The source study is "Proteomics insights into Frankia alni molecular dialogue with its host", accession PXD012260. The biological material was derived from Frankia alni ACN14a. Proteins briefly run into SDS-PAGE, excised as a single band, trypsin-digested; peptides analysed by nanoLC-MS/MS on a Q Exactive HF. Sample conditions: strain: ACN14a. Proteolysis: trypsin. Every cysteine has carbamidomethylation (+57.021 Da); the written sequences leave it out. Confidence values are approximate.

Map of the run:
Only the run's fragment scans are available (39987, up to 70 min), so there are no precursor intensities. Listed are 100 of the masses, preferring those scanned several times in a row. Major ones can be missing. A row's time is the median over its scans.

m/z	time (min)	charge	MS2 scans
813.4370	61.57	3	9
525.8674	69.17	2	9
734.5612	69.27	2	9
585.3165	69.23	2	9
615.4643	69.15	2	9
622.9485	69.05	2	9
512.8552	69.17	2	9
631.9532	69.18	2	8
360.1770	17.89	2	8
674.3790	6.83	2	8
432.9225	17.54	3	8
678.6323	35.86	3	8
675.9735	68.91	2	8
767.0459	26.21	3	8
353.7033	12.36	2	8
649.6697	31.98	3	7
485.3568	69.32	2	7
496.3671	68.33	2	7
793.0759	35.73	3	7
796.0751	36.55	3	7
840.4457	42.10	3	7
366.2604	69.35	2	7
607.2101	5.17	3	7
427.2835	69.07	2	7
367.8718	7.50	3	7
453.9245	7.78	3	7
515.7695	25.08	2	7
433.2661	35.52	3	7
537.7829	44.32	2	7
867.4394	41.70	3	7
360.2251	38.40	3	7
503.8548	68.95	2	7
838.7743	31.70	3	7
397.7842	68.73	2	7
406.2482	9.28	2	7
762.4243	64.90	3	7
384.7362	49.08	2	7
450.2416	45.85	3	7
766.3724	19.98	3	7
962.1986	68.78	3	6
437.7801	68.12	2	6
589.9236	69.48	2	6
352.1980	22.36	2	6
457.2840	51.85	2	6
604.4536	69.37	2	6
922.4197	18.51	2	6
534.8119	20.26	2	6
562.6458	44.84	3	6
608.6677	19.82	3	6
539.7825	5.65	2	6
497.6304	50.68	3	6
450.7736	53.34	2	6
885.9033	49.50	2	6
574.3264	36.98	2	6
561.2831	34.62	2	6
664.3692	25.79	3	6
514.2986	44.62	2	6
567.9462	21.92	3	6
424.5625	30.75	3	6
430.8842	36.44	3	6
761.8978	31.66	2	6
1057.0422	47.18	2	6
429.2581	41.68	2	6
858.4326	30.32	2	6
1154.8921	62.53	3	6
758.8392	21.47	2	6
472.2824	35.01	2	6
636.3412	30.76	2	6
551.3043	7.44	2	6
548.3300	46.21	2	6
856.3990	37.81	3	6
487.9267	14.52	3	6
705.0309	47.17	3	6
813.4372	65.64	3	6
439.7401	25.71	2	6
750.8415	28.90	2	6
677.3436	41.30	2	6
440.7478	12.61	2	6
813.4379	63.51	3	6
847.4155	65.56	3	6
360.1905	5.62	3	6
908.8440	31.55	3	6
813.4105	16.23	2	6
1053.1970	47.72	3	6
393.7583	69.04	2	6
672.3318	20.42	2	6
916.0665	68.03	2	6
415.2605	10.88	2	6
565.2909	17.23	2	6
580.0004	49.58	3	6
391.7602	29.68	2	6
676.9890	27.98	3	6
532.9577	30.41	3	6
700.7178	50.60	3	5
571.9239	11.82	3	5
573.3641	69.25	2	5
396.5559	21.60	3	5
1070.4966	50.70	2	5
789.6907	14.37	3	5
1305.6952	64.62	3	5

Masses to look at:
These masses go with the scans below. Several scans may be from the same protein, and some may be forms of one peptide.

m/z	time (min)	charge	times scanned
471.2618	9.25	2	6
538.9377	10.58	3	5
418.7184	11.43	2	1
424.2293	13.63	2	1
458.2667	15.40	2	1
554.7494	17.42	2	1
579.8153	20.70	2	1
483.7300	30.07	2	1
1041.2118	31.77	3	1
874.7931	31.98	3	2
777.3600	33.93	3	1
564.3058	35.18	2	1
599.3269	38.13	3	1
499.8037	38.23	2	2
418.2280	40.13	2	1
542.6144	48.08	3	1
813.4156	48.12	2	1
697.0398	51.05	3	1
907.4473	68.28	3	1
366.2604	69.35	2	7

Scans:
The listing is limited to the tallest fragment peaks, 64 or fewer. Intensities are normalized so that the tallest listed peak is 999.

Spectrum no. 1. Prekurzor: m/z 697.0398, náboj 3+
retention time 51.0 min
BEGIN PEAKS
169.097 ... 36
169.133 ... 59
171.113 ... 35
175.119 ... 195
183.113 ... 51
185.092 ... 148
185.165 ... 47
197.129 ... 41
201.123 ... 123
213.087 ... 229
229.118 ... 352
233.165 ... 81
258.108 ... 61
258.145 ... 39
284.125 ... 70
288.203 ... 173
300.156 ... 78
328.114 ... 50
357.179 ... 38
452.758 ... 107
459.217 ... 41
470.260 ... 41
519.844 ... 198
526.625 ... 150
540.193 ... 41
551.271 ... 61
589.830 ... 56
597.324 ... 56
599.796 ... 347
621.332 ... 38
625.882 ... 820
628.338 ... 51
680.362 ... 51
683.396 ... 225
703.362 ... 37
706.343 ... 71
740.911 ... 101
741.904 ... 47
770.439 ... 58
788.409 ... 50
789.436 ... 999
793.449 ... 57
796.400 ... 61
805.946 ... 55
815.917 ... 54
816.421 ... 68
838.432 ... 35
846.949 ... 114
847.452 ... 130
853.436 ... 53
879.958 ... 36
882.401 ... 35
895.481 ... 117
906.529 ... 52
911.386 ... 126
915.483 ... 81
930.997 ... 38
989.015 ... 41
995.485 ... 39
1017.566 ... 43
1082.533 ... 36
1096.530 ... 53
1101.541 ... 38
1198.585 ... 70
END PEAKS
Peak labels: {"AP internal": 169.097, "y1": 175.119, "PD-CO internal": 185.092, "a2": 201.123, "PD internal": 213.087, "b2": 229.118, "DAP internal": 284.125, "b3": 300.156, "DPD internal": 328.114, "y9^2+": 519.844, "PDPDD internal": 540.193, "y16^3+": 597.324, "y11^2+": 625.882, "y12^2+": 683.396, "y13^2+": 740.911, "y14^2+": 789.436, "y15-NH3^2+": 838.432, "y15^2+": 846.949, "y15^2+ iso1": 847.452, "y16^2+": 895.481, "y17^2+": 930.997}
Candidate sequences:
- LDAPDPDDPDLVIRAPLTR 0.90
Source protein: MrfA-like Zn-binding domain-containing protein (FRAAL0263, Q0RU05)

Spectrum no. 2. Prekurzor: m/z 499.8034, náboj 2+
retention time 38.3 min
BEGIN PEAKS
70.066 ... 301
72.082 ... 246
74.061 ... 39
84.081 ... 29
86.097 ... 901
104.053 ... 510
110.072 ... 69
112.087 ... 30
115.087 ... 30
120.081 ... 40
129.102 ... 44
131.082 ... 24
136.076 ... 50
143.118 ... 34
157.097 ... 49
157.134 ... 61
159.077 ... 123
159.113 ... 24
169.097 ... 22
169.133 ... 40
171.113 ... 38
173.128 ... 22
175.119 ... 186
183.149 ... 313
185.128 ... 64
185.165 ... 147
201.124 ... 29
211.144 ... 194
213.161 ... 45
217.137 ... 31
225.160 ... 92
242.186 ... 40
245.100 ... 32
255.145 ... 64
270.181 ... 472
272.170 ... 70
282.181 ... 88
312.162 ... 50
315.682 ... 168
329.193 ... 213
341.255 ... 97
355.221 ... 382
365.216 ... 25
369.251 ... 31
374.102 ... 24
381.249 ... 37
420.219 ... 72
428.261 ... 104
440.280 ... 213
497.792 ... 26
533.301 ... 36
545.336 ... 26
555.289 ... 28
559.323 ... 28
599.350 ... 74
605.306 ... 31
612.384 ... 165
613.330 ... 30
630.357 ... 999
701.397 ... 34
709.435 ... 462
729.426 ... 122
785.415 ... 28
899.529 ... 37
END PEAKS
Peak labels: {"Imm-P": 70.066, "Imm-V": 72.082, "Imm-T": 74.061, "Imm-L/I": 86.097, "Imm-R-NH3": 112.087, "a2": 129.102, "GI-CO internal": 143.118, "b2": 157.097, "GI internal": 171.113, "y1": 175.119, "PI-CO internal": 183.149, "IV-CO internal": 185.165, "PI internal": 211.144, "IV internal": 213.161, "a3": 242.186, "b3": 270.181, "y6^2+": 315.682, "a4": 341.255, "y7^2+": 365.216, "b4": 369.251, "y4": 420.219, "y5": 533.301, "y6-NH3": 613.330, "y6": 630.357, "y7": 729.426, "y9": 899.529}
Candidate sequences:
- VGIVPITGSR 0.99
Source protein: histidine kinase (FRAAL5907, Q0RDD7)
Looks chimeric with: TGMPLAVPGR (2+), giving b2 159.077, y3 329.193, y4 428.261, y6 612.384, y7 709.435

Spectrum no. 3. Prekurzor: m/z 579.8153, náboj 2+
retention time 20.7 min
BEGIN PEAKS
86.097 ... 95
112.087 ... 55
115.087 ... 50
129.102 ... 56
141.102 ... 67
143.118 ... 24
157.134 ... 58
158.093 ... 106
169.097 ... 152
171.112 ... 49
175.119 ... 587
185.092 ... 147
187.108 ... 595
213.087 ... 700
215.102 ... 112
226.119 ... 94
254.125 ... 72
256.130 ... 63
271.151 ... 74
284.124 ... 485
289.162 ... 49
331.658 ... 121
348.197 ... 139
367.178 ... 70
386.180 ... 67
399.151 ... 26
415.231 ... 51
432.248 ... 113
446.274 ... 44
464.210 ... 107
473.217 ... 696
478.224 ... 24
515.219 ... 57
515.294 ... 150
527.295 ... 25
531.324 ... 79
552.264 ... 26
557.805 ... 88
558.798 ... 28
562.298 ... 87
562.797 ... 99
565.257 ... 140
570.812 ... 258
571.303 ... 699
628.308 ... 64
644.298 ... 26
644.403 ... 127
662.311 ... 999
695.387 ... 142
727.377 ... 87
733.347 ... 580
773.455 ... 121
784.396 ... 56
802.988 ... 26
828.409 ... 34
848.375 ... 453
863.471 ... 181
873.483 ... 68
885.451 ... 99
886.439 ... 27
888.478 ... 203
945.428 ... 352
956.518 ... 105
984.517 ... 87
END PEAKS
Peak labels: {"Imm-L/I": 86.097, "Imm-R-NH3": 112.087, "y1-NH3": 158.093, "y1": 175.119, "b2-NH3": 254.125, "b2": 271.151, "b3": 386.180, "y4-NH3": 415.231, "y4": 432.248, "b4": 515.219, "y5": 531.324, "precursor-H2O^2+": 570.812, "precursor-NH3^2+": 571.303, "b5": 628.308, "y6": 644.403, "b6": 727.377, "y7": 773.455, "b7": 828.409, "b8": 885.451, "y8": 888.478, "a9": 956.518, "b9": 984.517}
Candidate sequences:
- NRDELVTGVR 0.99
Source protein: Guanosine pentaphosphatase, also has exopolyphosphatase activity (gppA, Q0RCH1)
Looks chimeric with: DVPDAPSTSDR (2+), giving b2 215.102, y4 478.224, y5 565.257, y6 662.311, y7 733.347, y8 848.375, y9 945.428

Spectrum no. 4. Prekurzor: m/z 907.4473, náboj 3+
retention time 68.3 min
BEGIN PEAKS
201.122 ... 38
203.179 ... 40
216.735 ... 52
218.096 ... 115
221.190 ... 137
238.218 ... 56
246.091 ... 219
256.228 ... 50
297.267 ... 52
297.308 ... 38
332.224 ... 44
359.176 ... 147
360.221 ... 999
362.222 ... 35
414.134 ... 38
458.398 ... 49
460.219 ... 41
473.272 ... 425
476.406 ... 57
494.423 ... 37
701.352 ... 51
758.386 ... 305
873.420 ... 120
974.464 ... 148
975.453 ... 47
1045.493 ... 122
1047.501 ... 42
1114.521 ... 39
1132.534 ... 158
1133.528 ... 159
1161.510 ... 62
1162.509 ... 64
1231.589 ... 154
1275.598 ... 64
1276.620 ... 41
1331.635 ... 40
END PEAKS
Peak labels: nothing assigned
Candidate sequences: no peptide assigned
Some peaks fit a peptide that may have been co-isolated: NMITGAAQMDGAILVVSATDGPMPQTK (3+), giving b2 246.091, b3 359.176, b4 460.219, y4 473.272, y7 758.386, y9 974.464, y10 1045.493, y11 1132.534, b12 1161.510

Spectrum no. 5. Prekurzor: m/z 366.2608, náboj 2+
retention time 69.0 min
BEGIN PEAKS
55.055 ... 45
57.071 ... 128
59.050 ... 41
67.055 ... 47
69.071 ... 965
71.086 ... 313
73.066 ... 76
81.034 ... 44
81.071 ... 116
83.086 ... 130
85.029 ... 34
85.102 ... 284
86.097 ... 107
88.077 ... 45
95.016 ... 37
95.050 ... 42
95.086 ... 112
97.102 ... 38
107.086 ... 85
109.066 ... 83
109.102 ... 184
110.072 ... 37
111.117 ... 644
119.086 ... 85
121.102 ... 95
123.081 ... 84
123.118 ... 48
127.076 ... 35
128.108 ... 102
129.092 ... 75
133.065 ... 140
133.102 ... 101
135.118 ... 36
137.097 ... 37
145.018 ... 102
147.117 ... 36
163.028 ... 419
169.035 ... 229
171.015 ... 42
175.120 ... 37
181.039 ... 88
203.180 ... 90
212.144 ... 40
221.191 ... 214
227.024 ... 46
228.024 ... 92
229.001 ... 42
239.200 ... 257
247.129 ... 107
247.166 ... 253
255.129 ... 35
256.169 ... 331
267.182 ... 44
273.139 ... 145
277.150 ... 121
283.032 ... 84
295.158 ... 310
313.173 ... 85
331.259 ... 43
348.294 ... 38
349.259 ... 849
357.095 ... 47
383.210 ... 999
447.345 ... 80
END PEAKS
Peak labels: nothing assigned
Candidate sequences: no confident match

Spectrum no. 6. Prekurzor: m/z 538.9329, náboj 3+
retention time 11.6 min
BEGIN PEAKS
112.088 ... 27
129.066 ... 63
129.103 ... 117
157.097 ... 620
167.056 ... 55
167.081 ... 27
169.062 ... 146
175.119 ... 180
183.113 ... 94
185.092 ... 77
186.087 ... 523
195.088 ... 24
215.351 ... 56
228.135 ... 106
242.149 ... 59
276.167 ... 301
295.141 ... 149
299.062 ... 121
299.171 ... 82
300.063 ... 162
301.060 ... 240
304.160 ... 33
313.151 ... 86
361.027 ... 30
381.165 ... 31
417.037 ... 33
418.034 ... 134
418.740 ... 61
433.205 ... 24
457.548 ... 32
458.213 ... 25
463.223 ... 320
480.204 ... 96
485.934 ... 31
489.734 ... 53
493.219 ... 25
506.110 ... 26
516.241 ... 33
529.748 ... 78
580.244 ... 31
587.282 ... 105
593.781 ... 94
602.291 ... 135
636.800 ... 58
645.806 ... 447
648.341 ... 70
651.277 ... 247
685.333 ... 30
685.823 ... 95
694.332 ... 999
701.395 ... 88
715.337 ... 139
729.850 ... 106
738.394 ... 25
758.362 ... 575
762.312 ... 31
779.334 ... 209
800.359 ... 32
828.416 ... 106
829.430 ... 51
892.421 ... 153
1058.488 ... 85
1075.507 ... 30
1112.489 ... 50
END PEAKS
Peak labels: {"Imm-R-NH3": 112.088, "GA internal": 129.066, "a2": 129.103, "b2": 157.097, "PS-H2O internal": 167.081, "y1": 175.119, "PS internal": 185.092, "b3": 228.135, "y2": 276.167, "PSQ-H2O internal": 295.141, "PSQ internal": 313.151, "y13^3+": 463.223, "y9^2+": 489.734, "y10-NH3^2+": 529.748, "y11-NH3^2+": 593.781, "y11^2+": 602.291, "y12-H2O^2+": 636.800, "y12^2+": 645.806, "y5": 648.341, "y13-H2O^2+": 685.333, "y13-NH3^2+": 685.823, "y13^2+": 694.332, "y14^2+": 729.850, "y15^2+": 758.362, "y10-NH3": 1058.488, "y10": 1075.507}
Candidate sequences:
- VGAPSQPGASDRSETR 0.99
Source protein: Guanosine pentaphosphatase, also has exopolyphosphatase activity (gppA, Q0RCH1)
Looks chimeric with: GQIQAM(+15.99)EER (2+), giving b2 186.087, b3 299.171, y2 304.160, y3 433.205, y4 580.244, y5 651.277, y6 779.334, y7 892.421

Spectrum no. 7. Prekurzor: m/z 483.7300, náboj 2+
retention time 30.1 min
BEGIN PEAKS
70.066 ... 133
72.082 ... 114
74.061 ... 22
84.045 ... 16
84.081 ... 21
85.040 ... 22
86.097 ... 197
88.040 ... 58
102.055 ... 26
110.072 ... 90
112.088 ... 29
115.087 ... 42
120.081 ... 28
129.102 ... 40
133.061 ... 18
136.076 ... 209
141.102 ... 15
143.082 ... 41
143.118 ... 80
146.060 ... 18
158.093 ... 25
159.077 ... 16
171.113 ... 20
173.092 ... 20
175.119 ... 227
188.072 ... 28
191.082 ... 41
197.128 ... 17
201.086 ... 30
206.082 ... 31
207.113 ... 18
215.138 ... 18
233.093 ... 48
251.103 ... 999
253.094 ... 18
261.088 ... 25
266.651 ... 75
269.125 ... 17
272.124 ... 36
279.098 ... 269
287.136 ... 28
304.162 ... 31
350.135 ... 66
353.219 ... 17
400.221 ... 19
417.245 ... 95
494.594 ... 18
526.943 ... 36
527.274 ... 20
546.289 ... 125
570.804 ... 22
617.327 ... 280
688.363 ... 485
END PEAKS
Peak labels: {"Imm-E-H2O": 84.045, "Imm-L/I": 86.097, "a1": 88.040, "Imm-E": 102.055, "Imm-R-NH3": 112.088, "AA-CO internal": 115.087, "Imm-Y": 136.076, "AA internal": 143.082, "y1-NH3": 158.093, "AE-CO internal": 173.092, "y1": 175.119, "AE internal": 201.086, "a2": 251.103, "b2-H2O": 261.088, "AAE internal": 272.124, "b2": 279.098, "y2-NH3": 287.136, "y2": 304.162, "b3": 350.135, "y3-NH3": 400.221, "y3": 417.245, "y4": 546.289, "y5": 617.327, "y6": 688.363}
Candidate sequences:
- DYAAEIER 0.99
Source protein: Guanosine pentaphosphatase, also has exopolyphosphatase activity (gppA, Q0RCH1)

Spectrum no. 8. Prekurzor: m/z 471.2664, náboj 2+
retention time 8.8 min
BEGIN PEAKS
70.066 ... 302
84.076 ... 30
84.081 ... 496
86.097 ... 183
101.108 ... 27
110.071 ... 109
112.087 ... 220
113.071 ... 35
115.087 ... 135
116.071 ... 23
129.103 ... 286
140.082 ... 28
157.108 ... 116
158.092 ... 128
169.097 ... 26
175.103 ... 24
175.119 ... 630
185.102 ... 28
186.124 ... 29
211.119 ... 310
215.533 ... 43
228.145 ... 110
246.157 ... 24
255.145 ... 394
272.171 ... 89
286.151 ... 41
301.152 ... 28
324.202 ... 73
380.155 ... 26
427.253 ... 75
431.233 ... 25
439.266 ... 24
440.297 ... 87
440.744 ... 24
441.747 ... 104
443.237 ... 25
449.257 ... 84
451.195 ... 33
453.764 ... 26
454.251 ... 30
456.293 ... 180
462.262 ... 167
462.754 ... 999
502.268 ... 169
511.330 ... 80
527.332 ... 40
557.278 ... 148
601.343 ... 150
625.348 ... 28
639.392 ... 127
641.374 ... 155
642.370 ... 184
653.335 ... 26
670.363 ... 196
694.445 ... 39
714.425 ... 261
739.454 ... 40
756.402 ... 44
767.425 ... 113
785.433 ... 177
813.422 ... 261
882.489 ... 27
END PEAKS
Peak labels: {"Imm-P": 70.066, "Imm-L/I": 86.097, "Imm-R-NH3": 112.087, "y1-H2O": 157.108, "y1-NH3": 158.092, "y1": 175.119, "y2-NH3": 255.145, "y2": 272.171, "b4": 443.237, "precursor-H2O^2+": 462.262, "precursor-NH3^2+": 462.754, "b5": 557.278, "a6": 642.370, "b6-NH3": 653.335, "b6": 670.363, "b7": 767.425, "y7": 785.433}
Candidate sequences:
- RGTQNLPR 0.85
Source protein: MrfA-like Zn-binding domain-containing protein (FRAAL0263, Q0RU05)
Looks chimeric with: KGDNAPLAR (2+), giving b2 186.124, y2 246.157, b3 301.152, y4 456.293, y5 527.332, y6 641.374, y7 756.402, y8 813.422

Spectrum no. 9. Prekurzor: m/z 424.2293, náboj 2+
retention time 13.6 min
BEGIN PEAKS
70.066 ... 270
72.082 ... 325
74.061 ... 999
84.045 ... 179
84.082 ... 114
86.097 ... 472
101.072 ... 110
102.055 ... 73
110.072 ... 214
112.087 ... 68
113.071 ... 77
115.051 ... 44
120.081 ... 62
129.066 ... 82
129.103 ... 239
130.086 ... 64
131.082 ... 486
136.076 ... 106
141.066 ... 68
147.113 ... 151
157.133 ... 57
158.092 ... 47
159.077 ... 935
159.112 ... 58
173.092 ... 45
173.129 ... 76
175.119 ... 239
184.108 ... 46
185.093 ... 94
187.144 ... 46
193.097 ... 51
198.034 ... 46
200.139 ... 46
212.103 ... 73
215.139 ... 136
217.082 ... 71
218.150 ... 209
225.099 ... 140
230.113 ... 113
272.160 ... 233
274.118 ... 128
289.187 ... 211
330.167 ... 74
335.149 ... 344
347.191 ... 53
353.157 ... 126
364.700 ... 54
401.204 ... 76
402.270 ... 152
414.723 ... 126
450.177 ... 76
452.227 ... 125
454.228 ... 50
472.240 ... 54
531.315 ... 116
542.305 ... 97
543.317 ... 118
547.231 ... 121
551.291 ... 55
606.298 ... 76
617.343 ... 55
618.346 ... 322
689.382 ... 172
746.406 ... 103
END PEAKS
Peak labels: {"a1": 74.061, "Imm-E-H2O": 84.045, "Imm-K-NH3": 84.082, "Imm-L/I": 86.097, "GA-CO internal": 101.072, "Imm-E": 102.055, "GA internal": 129.066, "y1-H2O": 129.103, "y1-NH3": 130.086, "a2": 131.082, "b2-H2O": 141.066, "y1": 147.113, "b2": 159.077, "y2-H2O": 200.139, "b3-H2O": 212.103, "SE internal": 217.082, "y2": 218.150, "b3": 230.113, "y3-NH3": 272.160, "y3": 289.187, "SEL internal": 330.167, "y8-H2O^2+": 364.700, "ASEL internal": 401.204, "y4": 402.270, "y5": 531.315, "y6": 618.346, "y7": 689.382, "y8": 746.406}
Candidate sequences:
- TGASELAAK 0.99
Source protein: MrfA-like Zn-binding domain-containing protein (FRAAL0263, Q0RU05)

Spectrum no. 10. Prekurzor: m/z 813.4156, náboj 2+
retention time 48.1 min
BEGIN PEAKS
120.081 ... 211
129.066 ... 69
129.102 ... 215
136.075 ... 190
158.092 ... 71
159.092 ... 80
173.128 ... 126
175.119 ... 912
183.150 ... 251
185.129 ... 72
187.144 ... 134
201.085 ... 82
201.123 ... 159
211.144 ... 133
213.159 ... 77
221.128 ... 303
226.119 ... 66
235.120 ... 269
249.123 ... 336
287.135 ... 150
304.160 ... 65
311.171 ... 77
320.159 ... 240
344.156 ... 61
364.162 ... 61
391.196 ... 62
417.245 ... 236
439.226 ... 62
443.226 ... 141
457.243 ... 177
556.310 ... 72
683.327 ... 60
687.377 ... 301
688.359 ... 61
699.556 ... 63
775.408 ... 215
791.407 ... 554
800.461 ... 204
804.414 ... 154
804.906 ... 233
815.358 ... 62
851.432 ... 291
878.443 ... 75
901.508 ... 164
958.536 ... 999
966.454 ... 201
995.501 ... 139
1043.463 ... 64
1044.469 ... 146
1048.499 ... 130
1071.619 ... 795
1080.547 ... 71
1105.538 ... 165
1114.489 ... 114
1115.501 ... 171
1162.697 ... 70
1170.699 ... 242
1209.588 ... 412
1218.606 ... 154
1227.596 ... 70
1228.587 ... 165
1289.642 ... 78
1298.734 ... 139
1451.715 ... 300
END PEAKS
Against scan 7, this peptide measures about 659.37 Da heavier. Shared peaks include that scan's y1, y2, y3 and y6.
Peak labels: {"Imm-F": 120.081, "Imm-Y": 136.075, "y1-NH3": 158.092, "y1": 175.119, "AL internal": 185.129, "AE internal": 201.085, "a2": 221.128, "b2": 249.123, "y2-NH3": 287.135, "y2": 304.160, "b3": 320.159, "b4": 391.196, "y3": 417.245, "y6": 688.359, "b7": 775.408, "precursor-H2O^2+": 804.414, "precursor-NH3^2+": 804.906, "y7": 851.432, "y8": 966.454, "b10": 1080.547, "b11": 1209.588, "y10-NH3": 1218.606, "y11-NH3": 1289.642, "b13": 1451.715}
Candidate sequences:
- TFAALRDYAAEIER 0.99
Source protein: Guanosine pentaphosphatase, also has exopolyphosphatase activity (gppA, Q0RCH1)

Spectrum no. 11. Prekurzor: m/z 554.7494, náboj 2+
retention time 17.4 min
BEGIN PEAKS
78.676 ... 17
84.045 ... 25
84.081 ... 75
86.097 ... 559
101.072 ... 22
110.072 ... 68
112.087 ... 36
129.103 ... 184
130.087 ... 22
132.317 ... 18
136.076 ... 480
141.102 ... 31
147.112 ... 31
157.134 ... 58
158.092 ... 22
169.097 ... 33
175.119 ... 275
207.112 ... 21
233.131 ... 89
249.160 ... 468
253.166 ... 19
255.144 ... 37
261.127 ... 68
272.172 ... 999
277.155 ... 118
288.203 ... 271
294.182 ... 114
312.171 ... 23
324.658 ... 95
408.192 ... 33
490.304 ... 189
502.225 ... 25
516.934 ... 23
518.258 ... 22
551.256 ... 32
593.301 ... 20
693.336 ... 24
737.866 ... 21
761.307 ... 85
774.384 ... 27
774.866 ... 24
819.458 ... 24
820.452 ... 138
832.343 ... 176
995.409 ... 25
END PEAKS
Peak labels: {"Imm-L/I": 86.097, "Imm-R-NH3": 112.087, "Imm-Y": 136.076, "y1-NH3": 158.092, "y1": 175.119, "a2": 249.160, "y2-NH3": 255.144, "y2": 272.172, "b2": 277.155, "y4": 502.225, "y7": 761.307, "y8": 832.343, "y9": 995.409}
Candidate sequences:
- IYAGSDDDPR 0.99
Source protein: MrfA-like Zn-binding domain-containing protein (FRAAL0263, Q0RU05)

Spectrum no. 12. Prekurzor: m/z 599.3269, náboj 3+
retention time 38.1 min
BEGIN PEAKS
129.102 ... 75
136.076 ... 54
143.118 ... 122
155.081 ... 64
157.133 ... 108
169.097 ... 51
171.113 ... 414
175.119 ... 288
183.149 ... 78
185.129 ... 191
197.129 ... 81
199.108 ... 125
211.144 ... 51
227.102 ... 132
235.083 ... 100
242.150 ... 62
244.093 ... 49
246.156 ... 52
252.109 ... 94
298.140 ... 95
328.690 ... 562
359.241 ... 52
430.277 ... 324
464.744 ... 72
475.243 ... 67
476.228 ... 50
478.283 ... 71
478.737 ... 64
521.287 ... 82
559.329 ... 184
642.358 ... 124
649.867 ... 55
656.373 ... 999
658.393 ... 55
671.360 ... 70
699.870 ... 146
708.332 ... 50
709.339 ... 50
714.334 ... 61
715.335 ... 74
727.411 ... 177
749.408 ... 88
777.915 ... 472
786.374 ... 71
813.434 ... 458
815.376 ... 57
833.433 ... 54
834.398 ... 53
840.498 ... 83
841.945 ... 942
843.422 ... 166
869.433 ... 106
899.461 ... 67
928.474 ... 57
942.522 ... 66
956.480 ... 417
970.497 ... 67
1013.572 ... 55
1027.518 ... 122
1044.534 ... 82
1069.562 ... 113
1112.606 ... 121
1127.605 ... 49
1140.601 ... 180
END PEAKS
Peak labels: {"a2": 143.118, "LA-CO internal": 157.133, "AP internal": 169.097, "b2": 171.113, "y1": 175.119, "LA internal": 185.129, "PE-CO internal": 199.108, "PE internal": 227.102, "b3": 242.150, "y2": 246.156, "APE internal": 298.140, "y6^2+": 328.690, "y3": 359.241, "y4": 430.277, "y12^2+": 642.358, "y6": 656.373, "y13^2+": 699.870, "y7": 727.411, "y14^2+": 749.408, "y15^2+": 777.915, "y16^2+": 813.434, "y17-NH3^2+": 833.433, "y8": 840.498, "y17^2+": 841.945, "b10": 956.480, "b11": 1069.562, "a12": 1112.606, "y11": 1127.605, "b12": 1140.601}
Candidate sequences:
- LGAGVDRTGELAPEALAR 0.99
Source protein: Guanosine pentaphosphatase, also has exopolyphosphatase activity (gppA, Q0RCH1)
Looks chimeric with: LGGRPCLDLTTHWDR (3+), giving y3 476.228, y5 714.334, y6 815.376, b8 869.433

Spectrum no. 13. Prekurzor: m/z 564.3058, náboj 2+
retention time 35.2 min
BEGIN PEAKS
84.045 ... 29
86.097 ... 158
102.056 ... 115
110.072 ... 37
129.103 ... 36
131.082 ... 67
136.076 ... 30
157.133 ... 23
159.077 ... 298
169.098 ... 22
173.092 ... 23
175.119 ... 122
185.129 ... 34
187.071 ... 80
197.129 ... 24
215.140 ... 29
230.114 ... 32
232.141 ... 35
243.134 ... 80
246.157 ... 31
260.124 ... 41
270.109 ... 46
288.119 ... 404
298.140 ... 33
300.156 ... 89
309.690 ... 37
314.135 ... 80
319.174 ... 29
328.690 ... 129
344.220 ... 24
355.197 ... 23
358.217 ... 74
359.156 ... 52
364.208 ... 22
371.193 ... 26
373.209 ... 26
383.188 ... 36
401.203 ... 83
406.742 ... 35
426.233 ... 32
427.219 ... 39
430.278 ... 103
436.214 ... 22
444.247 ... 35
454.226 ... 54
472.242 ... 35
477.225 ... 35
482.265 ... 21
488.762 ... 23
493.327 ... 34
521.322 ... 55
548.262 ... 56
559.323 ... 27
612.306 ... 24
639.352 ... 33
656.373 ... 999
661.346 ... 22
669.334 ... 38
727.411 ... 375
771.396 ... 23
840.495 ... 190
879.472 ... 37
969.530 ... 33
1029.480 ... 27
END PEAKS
Against scan 12, the neutral mass is about 668.36 Da lighter. The peaks in common include scan 12's y1, y2, y4, y6, y6^2+, y7 and y8. Shifted by that mass: scan 12's b10 to 288.119 (b3 here), b11 to 401.203 (b4 here), b12 to 472.242 (b5 here).
Peak labels: {"Imm-E-H2O": 84.045, "Imm-L/I": 86.097, "Imm-E": 102.056, "a2": 131.082, "LA-CO internal": 157.133, "b2": 159.077, "AP internal": 169.098, "y1": 175.119, "LA internal": 185.129, "GE internal": 187.071, "EL-CO internal": 215.140, "EL internal": 243.134, "y2": 246.157, "a3": 260.124, "b3-H2O": 270.109, "b3": 288.119, "APE internal": 298.140, "GEL internal": 300.156, "y6^2+": 328.690, "y7^2+": 364.208, "GELA internal": 371.193, "a4": 373.209, "b4": 401.203, "y4": 430.278, "a5": 444.247, "b5-H2O": 454.226, "b5": 472.242, "y5": 559.323, "y6-NH3": 639.352, "y6": 656.373, "y7": 727.411, "y8": 840.495, "y9": 969.530}
Candidate sequences:
- TGELAPEALAR 0.99
Source protein: Guanosine pentaphosphatase, also has exopolyphosphatase activity (gppA, Q0RCH1)
Looks chimeric with: ARPPVPPPPIGPAPDGR (3+), giving y2 232.141, b5 521.322, y6 612.306, y7 669.334, y9 879.472

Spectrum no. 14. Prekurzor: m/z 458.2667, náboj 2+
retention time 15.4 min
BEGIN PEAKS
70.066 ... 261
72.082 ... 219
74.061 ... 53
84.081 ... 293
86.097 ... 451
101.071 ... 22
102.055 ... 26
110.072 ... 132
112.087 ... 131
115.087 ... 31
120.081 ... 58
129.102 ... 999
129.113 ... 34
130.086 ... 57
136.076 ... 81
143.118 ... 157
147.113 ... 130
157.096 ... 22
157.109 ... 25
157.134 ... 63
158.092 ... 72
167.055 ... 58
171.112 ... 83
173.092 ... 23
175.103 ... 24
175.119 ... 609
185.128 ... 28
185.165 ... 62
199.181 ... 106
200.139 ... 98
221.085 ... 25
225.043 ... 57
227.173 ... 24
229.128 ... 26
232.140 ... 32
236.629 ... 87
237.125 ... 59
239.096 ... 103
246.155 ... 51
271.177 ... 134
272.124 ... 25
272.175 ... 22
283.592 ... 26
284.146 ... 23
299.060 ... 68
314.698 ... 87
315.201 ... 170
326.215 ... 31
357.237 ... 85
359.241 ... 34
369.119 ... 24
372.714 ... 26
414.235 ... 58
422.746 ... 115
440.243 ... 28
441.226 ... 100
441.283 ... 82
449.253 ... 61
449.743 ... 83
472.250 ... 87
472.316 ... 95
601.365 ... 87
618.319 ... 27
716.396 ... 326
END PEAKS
Peak labels: {"Imm-K-NH3": 84.081, "Imm-L/I": 86.097, "Imm-E": 102.055, "Imm-R-NH3": 112.087, "Imm-R": 129.113, "y1-H2O": 157.109, "y1-NH3": 158.092, "y1": 175.119, "b2": 200.139, "y2-NH3": 229.128, "y2": 246.155, "y3": 359.241, "y7-NH3^2+": 414.235, "y7^2+": 422.746, "precursor-H2O^2+": 449.253, "y4": 472.316, "y5": 601.365, "y6": 716.396}
Candidate sequences:
- AKDELIAR 0.99
Source protein: histidine kinase (FRAAL5907, Q0RDD7)

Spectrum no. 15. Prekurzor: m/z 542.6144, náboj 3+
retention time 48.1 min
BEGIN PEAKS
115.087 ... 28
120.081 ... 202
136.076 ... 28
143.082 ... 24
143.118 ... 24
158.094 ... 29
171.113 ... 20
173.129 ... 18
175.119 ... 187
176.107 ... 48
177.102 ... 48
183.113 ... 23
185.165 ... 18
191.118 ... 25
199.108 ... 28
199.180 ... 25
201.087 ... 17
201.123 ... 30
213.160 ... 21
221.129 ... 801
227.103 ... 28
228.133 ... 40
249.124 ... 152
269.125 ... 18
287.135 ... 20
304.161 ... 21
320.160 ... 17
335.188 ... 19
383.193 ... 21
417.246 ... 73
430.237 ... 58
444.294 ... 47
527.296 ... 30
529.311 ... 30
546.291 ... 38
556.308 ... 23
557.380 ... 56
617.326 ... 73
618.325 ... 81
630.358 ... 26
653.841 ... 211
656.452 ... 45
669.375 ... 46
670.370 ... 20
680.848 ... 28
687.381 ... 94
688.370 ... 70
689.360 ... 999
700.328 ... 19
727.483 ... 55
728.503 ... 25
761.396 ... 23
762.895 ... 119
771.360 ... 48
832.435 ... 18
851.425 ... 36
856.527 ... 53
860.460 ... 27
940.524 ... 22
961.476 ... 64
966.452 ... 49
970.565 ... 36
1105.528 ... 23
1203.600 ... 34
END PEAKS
The same neutral mass as scan 10, at another charge and at about the same time. The peaks in common include scan 10's b2, b3, y1, y2, y3, y7 and y8.
Peak labels: {"AA-CO internal": 115.087, "Imm-F": 120.081, "Imm-Y": 136.076, "AA internal": 143.082, "y1-NH3": 158.094, "y1": 175.119, "AE internal": 201.087, "a2": 221.129, "b2": 249.124, "y2-NH3": 287.135, "y2": 304.161, "b3": 320.160, "y3": 417.246, "y4": 546.291, "y5": 617.326, "y10^2+": 618.325, "y11^2+": 653.841, "y12-NH3^2+": 680.848, "y12^2+": 689.360, "y13^2+": 762.895, "y7": 851.425, "y8": 966.452, "y9-NH3": 1105.528}
Candidate sequences:
- TFAALRDYAAEIER 0.99
Source protein: Guanosine pentaphosphatase, also has exopolyphosphatase activity (gppA, Q0RCH1)

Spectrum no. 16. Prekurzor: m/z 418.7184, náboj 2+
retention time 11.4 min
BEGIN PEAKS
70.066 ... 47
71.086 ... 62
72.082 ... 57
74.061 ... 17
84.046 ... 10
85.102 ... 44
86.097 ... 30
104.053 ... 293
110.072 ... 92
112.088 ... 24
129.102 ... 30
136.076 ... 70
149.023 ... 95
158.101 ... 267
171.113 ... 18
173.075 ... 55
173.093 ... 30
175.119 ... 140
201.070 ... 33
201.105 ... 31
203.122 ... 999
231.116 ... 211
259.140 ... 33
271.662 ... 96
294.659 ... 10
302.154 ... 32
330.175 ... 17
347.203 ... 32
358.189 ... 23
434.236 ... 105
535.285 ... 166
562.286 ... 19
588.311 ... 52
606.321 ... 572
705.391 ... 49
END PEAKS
Peak labels: {"Imm-V": 72.082, "Imm-T": 74.061, "Imm-M": 104.053, "Imm-R-NH3": 112.088, "VA internal": 171.113, "AT internal": 173.093, "y1": 175.119, "a2": 203.122, "b2": 231.116, "y2-NH3": 259.140, "y6-H2O^2+": 294.659, "b3": 302.154, "y3-NH3": 330.175, "y3": 347.203, "y4": 434.236, "y5": 535.285, "y6-H2O": 588.311, "y6": 606.321, "y7": 705.391}
Candidate sequences:
- MVATSATR 0.99
Source protein: Guanosine pentaphosphatase, also has exopolyphosphatase activity (gppA, Q0RCH1)

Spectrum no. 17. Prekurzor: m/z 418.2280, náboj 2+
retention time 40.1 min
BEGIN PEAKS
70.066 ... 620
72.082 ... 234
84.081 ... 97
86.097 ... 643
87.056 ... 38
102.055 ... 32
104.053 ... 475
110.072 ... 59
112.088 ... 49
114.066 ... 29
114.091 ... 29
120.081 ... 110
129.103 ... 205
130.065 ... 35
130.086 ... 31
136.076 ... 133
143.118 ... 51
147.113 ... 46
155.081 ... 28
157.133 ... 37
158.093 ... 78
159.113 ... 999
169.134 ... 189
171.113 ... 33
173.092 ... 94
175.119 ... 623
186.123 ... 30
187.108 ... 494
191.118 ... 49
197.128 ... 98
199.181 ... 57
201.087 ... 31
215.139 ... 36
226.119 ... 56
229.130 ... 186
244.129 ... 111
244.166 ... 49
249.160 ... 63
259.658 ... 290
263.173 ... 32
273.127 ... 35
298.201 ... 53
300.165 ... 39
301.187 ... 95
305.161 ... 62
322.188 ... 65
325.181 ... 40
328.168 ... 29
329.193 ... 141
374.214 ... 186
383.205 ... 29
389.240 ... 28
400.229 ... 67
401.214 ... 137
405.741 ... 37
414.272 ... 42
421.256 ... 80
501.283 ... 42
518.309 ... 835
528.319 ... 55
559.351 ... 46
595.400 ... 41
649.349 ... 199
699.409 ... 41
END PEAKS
Peak labels: {"Imm-P": 70.066, "Imm-V": 72.082, "Imm-M": 104.053, "Imm-R-NH3": 112.088, "Imm-F": 120.081, "y1-NH3": 158.093, "a2": 159.113, "PV-CO internal": 169.134, "y1": 175.119, "b2": 187.108, "PV internal": 197.128, "y4^2+": 259.658, "y2-NH3": 305.161, "y2": 322.188, "y5^2+": 325.181, "VMP internal": 328.168, "y3": 421.256, "y4-NH3": 501.283, "y4": 518.309, "y5": 649.349}
Candidate sequences:
- SVMPVFR 0.99
Source protein: MrfA-like Zn-binding domain-containing protein (FRAAL0263, Q0RU05)

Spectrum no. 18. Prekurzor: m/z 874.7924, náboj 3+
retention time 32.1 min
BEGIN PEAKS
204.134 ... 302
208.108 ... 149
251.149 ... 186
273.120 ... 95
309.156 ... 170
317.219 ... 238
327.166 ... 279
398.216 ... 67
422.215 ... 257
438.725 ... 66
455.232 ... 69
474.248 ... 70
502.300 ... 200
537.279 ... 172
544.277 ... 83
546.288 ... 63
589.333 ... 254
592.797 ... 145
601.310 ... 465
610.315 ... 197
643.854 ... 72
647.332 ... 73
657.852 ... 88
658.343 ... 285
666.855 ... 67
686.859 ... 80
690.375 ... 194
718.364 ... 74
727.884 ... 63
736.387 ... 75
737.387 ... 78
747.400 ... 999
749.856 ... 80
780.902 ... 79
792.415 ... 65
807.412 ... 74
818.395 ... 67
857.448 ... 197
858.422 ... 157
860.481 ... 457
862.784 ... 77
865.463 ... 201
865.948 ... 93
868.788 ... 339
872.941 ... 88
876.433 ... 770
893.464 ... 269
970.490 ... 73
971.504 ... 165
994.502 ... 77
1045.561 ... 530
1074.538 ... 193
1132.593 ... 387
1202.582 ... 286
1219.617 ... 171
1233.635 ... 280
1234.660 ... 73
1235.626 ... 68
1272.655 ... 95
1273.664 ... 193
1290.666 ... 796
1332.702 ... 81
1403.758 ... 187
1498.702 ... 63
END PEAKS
Peak labels: {"y2": 204.134, "b2-H2O": 208.108, "SGQ internal": 273.120, "PTQ-H2O internal": 309.156, "y3": 317.219, "PTQ internal": 327.166, "b4-NH3": 422.215, "b10-NH3^2+": 438.725, "y5": 502.300, "b12-H2O^2+": 537.279, "b12^2+": 546.288, "y6": 589.333, "b13-H2O^2+": 601.310, "b13^2+": 610.315, "b7-NH3": 647.332, "b14-H2O^2+": 657.852, "b14-NH3^2+": 658.343, "b14^2+": 666.855, "b15-NH3^2+": 686.859, "y7": 690.375, "b8-NH3": 718.364, "b16-NH3^2+": 737.387, "y8": 747.400, "b17-NH3^2+": 780.902, "b9": 792.415, "y9": 860.481, "y18^2+": 865.463, "precursor-H2O^3+": 868.788, "b19-H2O^2+": 872.941, "b10-NH3": 876.433, "b10": 893.464, "y10-NH3": 971.504, "y11": 1045.561, "b12-NH3": 1074.538, "y12": 1132.593, "b13-NH3": 1202.582, "b13": 1219.617, "y13": 1233.635, "y14-H2O": 1272.655, "y14-NH3": 1273.664, "y14": 1290.666, "b14": 1332.702, "y15": 1403.758}
Candidate sequences:
- QPGRPGAAGTPTQLGTSGQLGTSGQLGK 0.99
Source protein: Guanosine pentaphosphatase, also has exopolyphosphatase activity (gppA, Q0RCH1)

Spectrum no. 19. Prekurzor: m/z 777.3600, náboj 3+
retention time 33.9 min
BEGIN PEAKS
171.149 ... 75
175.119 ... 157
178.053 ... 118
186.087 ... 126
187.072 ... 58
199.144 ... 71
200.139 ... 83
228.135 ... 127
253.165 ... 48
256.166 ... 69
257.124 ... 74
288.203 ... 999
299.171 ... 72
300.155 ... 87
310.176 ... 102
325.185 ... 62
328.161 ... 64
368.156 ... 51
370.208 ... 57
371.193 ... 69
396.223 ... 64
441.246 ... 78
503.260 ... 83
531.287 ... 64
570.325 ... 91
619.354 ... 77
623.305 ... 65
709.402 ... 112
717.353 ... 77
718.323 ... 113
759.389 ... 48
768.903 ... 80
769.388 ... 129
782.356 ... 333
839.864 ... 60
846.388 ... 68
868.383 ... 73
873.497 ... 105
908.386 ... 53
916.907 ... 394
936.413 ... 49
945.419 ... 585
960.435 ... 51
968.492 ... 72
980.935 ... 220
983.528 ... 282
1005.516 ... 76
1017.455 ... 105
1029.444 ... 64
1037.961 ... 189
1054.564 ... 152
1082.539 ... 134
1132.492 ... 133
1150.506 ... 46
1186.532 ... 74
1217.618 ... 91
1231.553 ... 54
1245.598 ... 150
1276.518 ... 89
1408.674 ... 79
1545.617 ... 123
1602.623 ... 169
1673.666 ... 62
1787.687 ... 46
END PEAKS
Peak labels: {"y1": 175.119, "NA internal": 186.087, "EG internal": 187.072, "LN-CO internal": 200.139, "LN internal": 228.135, "b3": 256.166, "y2": 288.203, "ALN internal": 299.171, "b4": 370.208, "b5": 441.246, "y8^2+": 503.260, "y12^2+": 718.323, "y14^2+": 782.356, "y15^2+": 839.864, "y16^2+": 868.383, "y17-NH3^2+": 908.386, "y17^2+": 916.907, "y18-H2O^2+": 936.413, "y18^2+": 945.419, "y19^2+": 980.935, "y8": 1005.516, "y20-NH3^2+": 1029.444, "y20^2+": 1037.961}
Candidate sequences:
- AALNAGPGDGAEEGDERGYPDLR 0.99
Source protein: MrfA-like Zn-binding domain-containing protein (FRAAL0263, Q0RU05)
Looks chimeric with: VVVDKENTTIVDGGGEADAVADR (3+), giving b2 199.144, y5 531.287, y7 717.353, y10 960.435, y11 1017.455, y12 1132.492, y13 1231.553

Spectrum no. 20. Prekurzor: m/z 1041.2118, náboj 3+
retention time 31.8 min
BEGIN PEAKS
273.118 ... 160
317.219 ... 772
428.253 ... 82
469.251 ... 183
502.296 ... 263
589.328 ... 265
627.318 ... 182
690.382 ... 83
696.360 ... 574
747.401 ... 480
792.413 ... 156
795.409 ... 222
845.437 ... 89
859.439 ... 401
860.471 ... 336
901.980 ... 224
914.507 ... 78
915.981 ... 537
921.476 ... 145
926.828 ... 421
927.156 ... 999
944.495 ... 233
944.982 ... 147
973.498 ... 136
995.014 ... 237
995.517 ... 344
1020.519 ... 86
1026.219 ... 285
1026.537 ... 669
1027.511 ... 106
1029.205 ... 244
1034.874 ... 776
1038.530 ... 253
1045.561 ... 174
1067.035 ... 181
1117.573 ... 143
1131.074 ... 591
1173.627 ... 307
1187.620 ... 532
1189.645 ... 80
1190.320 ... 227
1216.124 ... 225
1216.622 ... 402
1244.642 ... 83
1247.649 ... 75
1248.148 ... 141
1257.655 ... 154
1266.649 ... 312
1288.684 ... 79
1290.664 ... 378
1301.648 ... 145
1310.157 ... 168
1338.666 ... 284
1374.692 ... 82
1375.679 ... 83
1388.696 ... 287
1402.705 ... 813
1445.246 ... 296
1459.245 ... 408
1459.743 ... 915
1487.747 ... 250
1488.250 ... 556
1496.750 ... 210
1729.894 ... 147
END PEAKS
Peak labels: {"SGQ internal": 273.118, "y3": 317.219, "y4-NH3": 428.253, "b9^2+": 469.251, "y5": 502.296, "y6": 589.328, "b6": 627.318, "y7": 690.382, "b15^2+": 696.360, "y8": 747.401, "b17^2+": 795.409, "b18^2+": 859.439, "y9": 860.471, "b19^2+": 915.981, "b20^2+": 944.495, "b21^2+": 995.014, "b21^2+ iso1": 995.517, "precursor-H2O^3+": 1034.874, "b22^2+": 1038.530, "y11": 1045.561, "b23^2+": 1067.035, "b24^2+": 1131.074, "b25^2+": 1187.620, "b26^2+": 1216.124, "b13-NH3": 1216.622, "y27^2+": 1247.649, "y27^2+ iso1": 1248.148, "b27-H2O^2+": 1257.655, "b27^2+": 1266.649, "b14": 1290.664, "b28-NH3^2+": 1301.648, "b28^2+": 1310.157, "b29^2+": 1338.666, "b15-NH3": 1374.692, "b30^2+": 1402.705, "b31^2+": 1459.245, "b31^2+ iso1": 1459.743, "b32^2+": 1487.747, "b32^2+ iso1": 1488.250, "y18": 1729.894}
Candidate sequences:
- GGLDRQPGRPGAAGTPTQLGTSGQLGTSGQLGK with an M+1 precursor 0.99
Source protein: Guanosine pentaphosphatase, also has exopolyphosphatase activity (gppA, Q0RCH1)

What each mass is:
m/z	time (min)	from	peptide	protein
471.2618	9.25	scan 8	RGTQNLPR	MrfA-like Zn-binding domain-containing protein (Q0RU05)
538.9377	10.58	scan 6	VGAPSQPGASDRSETR	gppA
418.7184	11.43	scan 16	MVATSATR	gppA
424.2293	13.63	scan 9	TGASELAAK	MrfA-like Zn-binding domain-containing protein (Q0RU05)
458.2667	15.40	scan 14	AKDELIAR	histidine kinase (Q0RDD7)
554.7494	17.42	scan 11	IYAGSDDDPR	MrfA-like Zn-binding domain-containing protein (Q0RU05)
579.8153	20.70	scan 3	NRDELVTGVR	gppA
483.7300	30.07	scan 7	DYAAEIER	gppA
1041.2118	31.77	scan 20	GGLDRQPGRPGAAGTPTQLGTSGQLGTSGQLGK with an M+1 precursor	gppA
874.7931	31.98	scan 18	QPGRPGAAGTPTQLGTSGQLGTSGQLGK	gppA
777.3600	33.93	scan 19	AALNAGPGDGAEEGDERGYPDLR	MrfA-like Zn-binding domain-containing protein (Q0RU05)
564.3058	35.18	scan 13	TGELAPEALAR	gppA
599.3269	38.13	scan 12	LGAGVDRTGELAPEALAR	gppA
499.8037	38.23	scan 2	VGIVPITGSR	histidine kinase (Q0RDD7)
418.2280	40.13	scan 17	SVMPVFR	MrfA-like Zn-binding domain-containing protein (Q0RU05)
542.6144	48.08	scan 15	TFAALRDYAAEIER	gppA
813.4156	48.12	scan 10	TFAALRDYAAEIER	gppA
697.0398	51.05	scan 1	LDAPDPDDPDLVIRAPLTR	MrfA-like Zn-binding domain-containing protein (Q0RU05)
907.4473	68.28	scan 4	not assigned	-
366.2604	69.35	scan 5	not assigned	-

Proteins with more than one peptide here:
- Scans 1, 8, 9, 11, 17 and 19: 6 peptides of MrfA-like Zn-binding domain-containing protein (FRAAL0263, Q0RU05). These scans cover residues 221-228, 272-280, 302-308, 327-349, 406-424 and 525-534 of its 641 residues.
- Scans 2 and 14: 2 peptides of histidine kinase (FRAAL5907, Q0RDD7). These scans cover residues 123-130 and 261-270 of its 589 residues.
- Scans 3, 6, 7, 10, 12, 13, 15, 16, 18 and 20: 9 peptides of Guanosine pentaphosphatase, also has exopolyphosphatase activity (gppA, Q0RCH1). These scans cover residues 38-69, 77-84, 88-97, 137-152 and 168-200 of its 437 residues.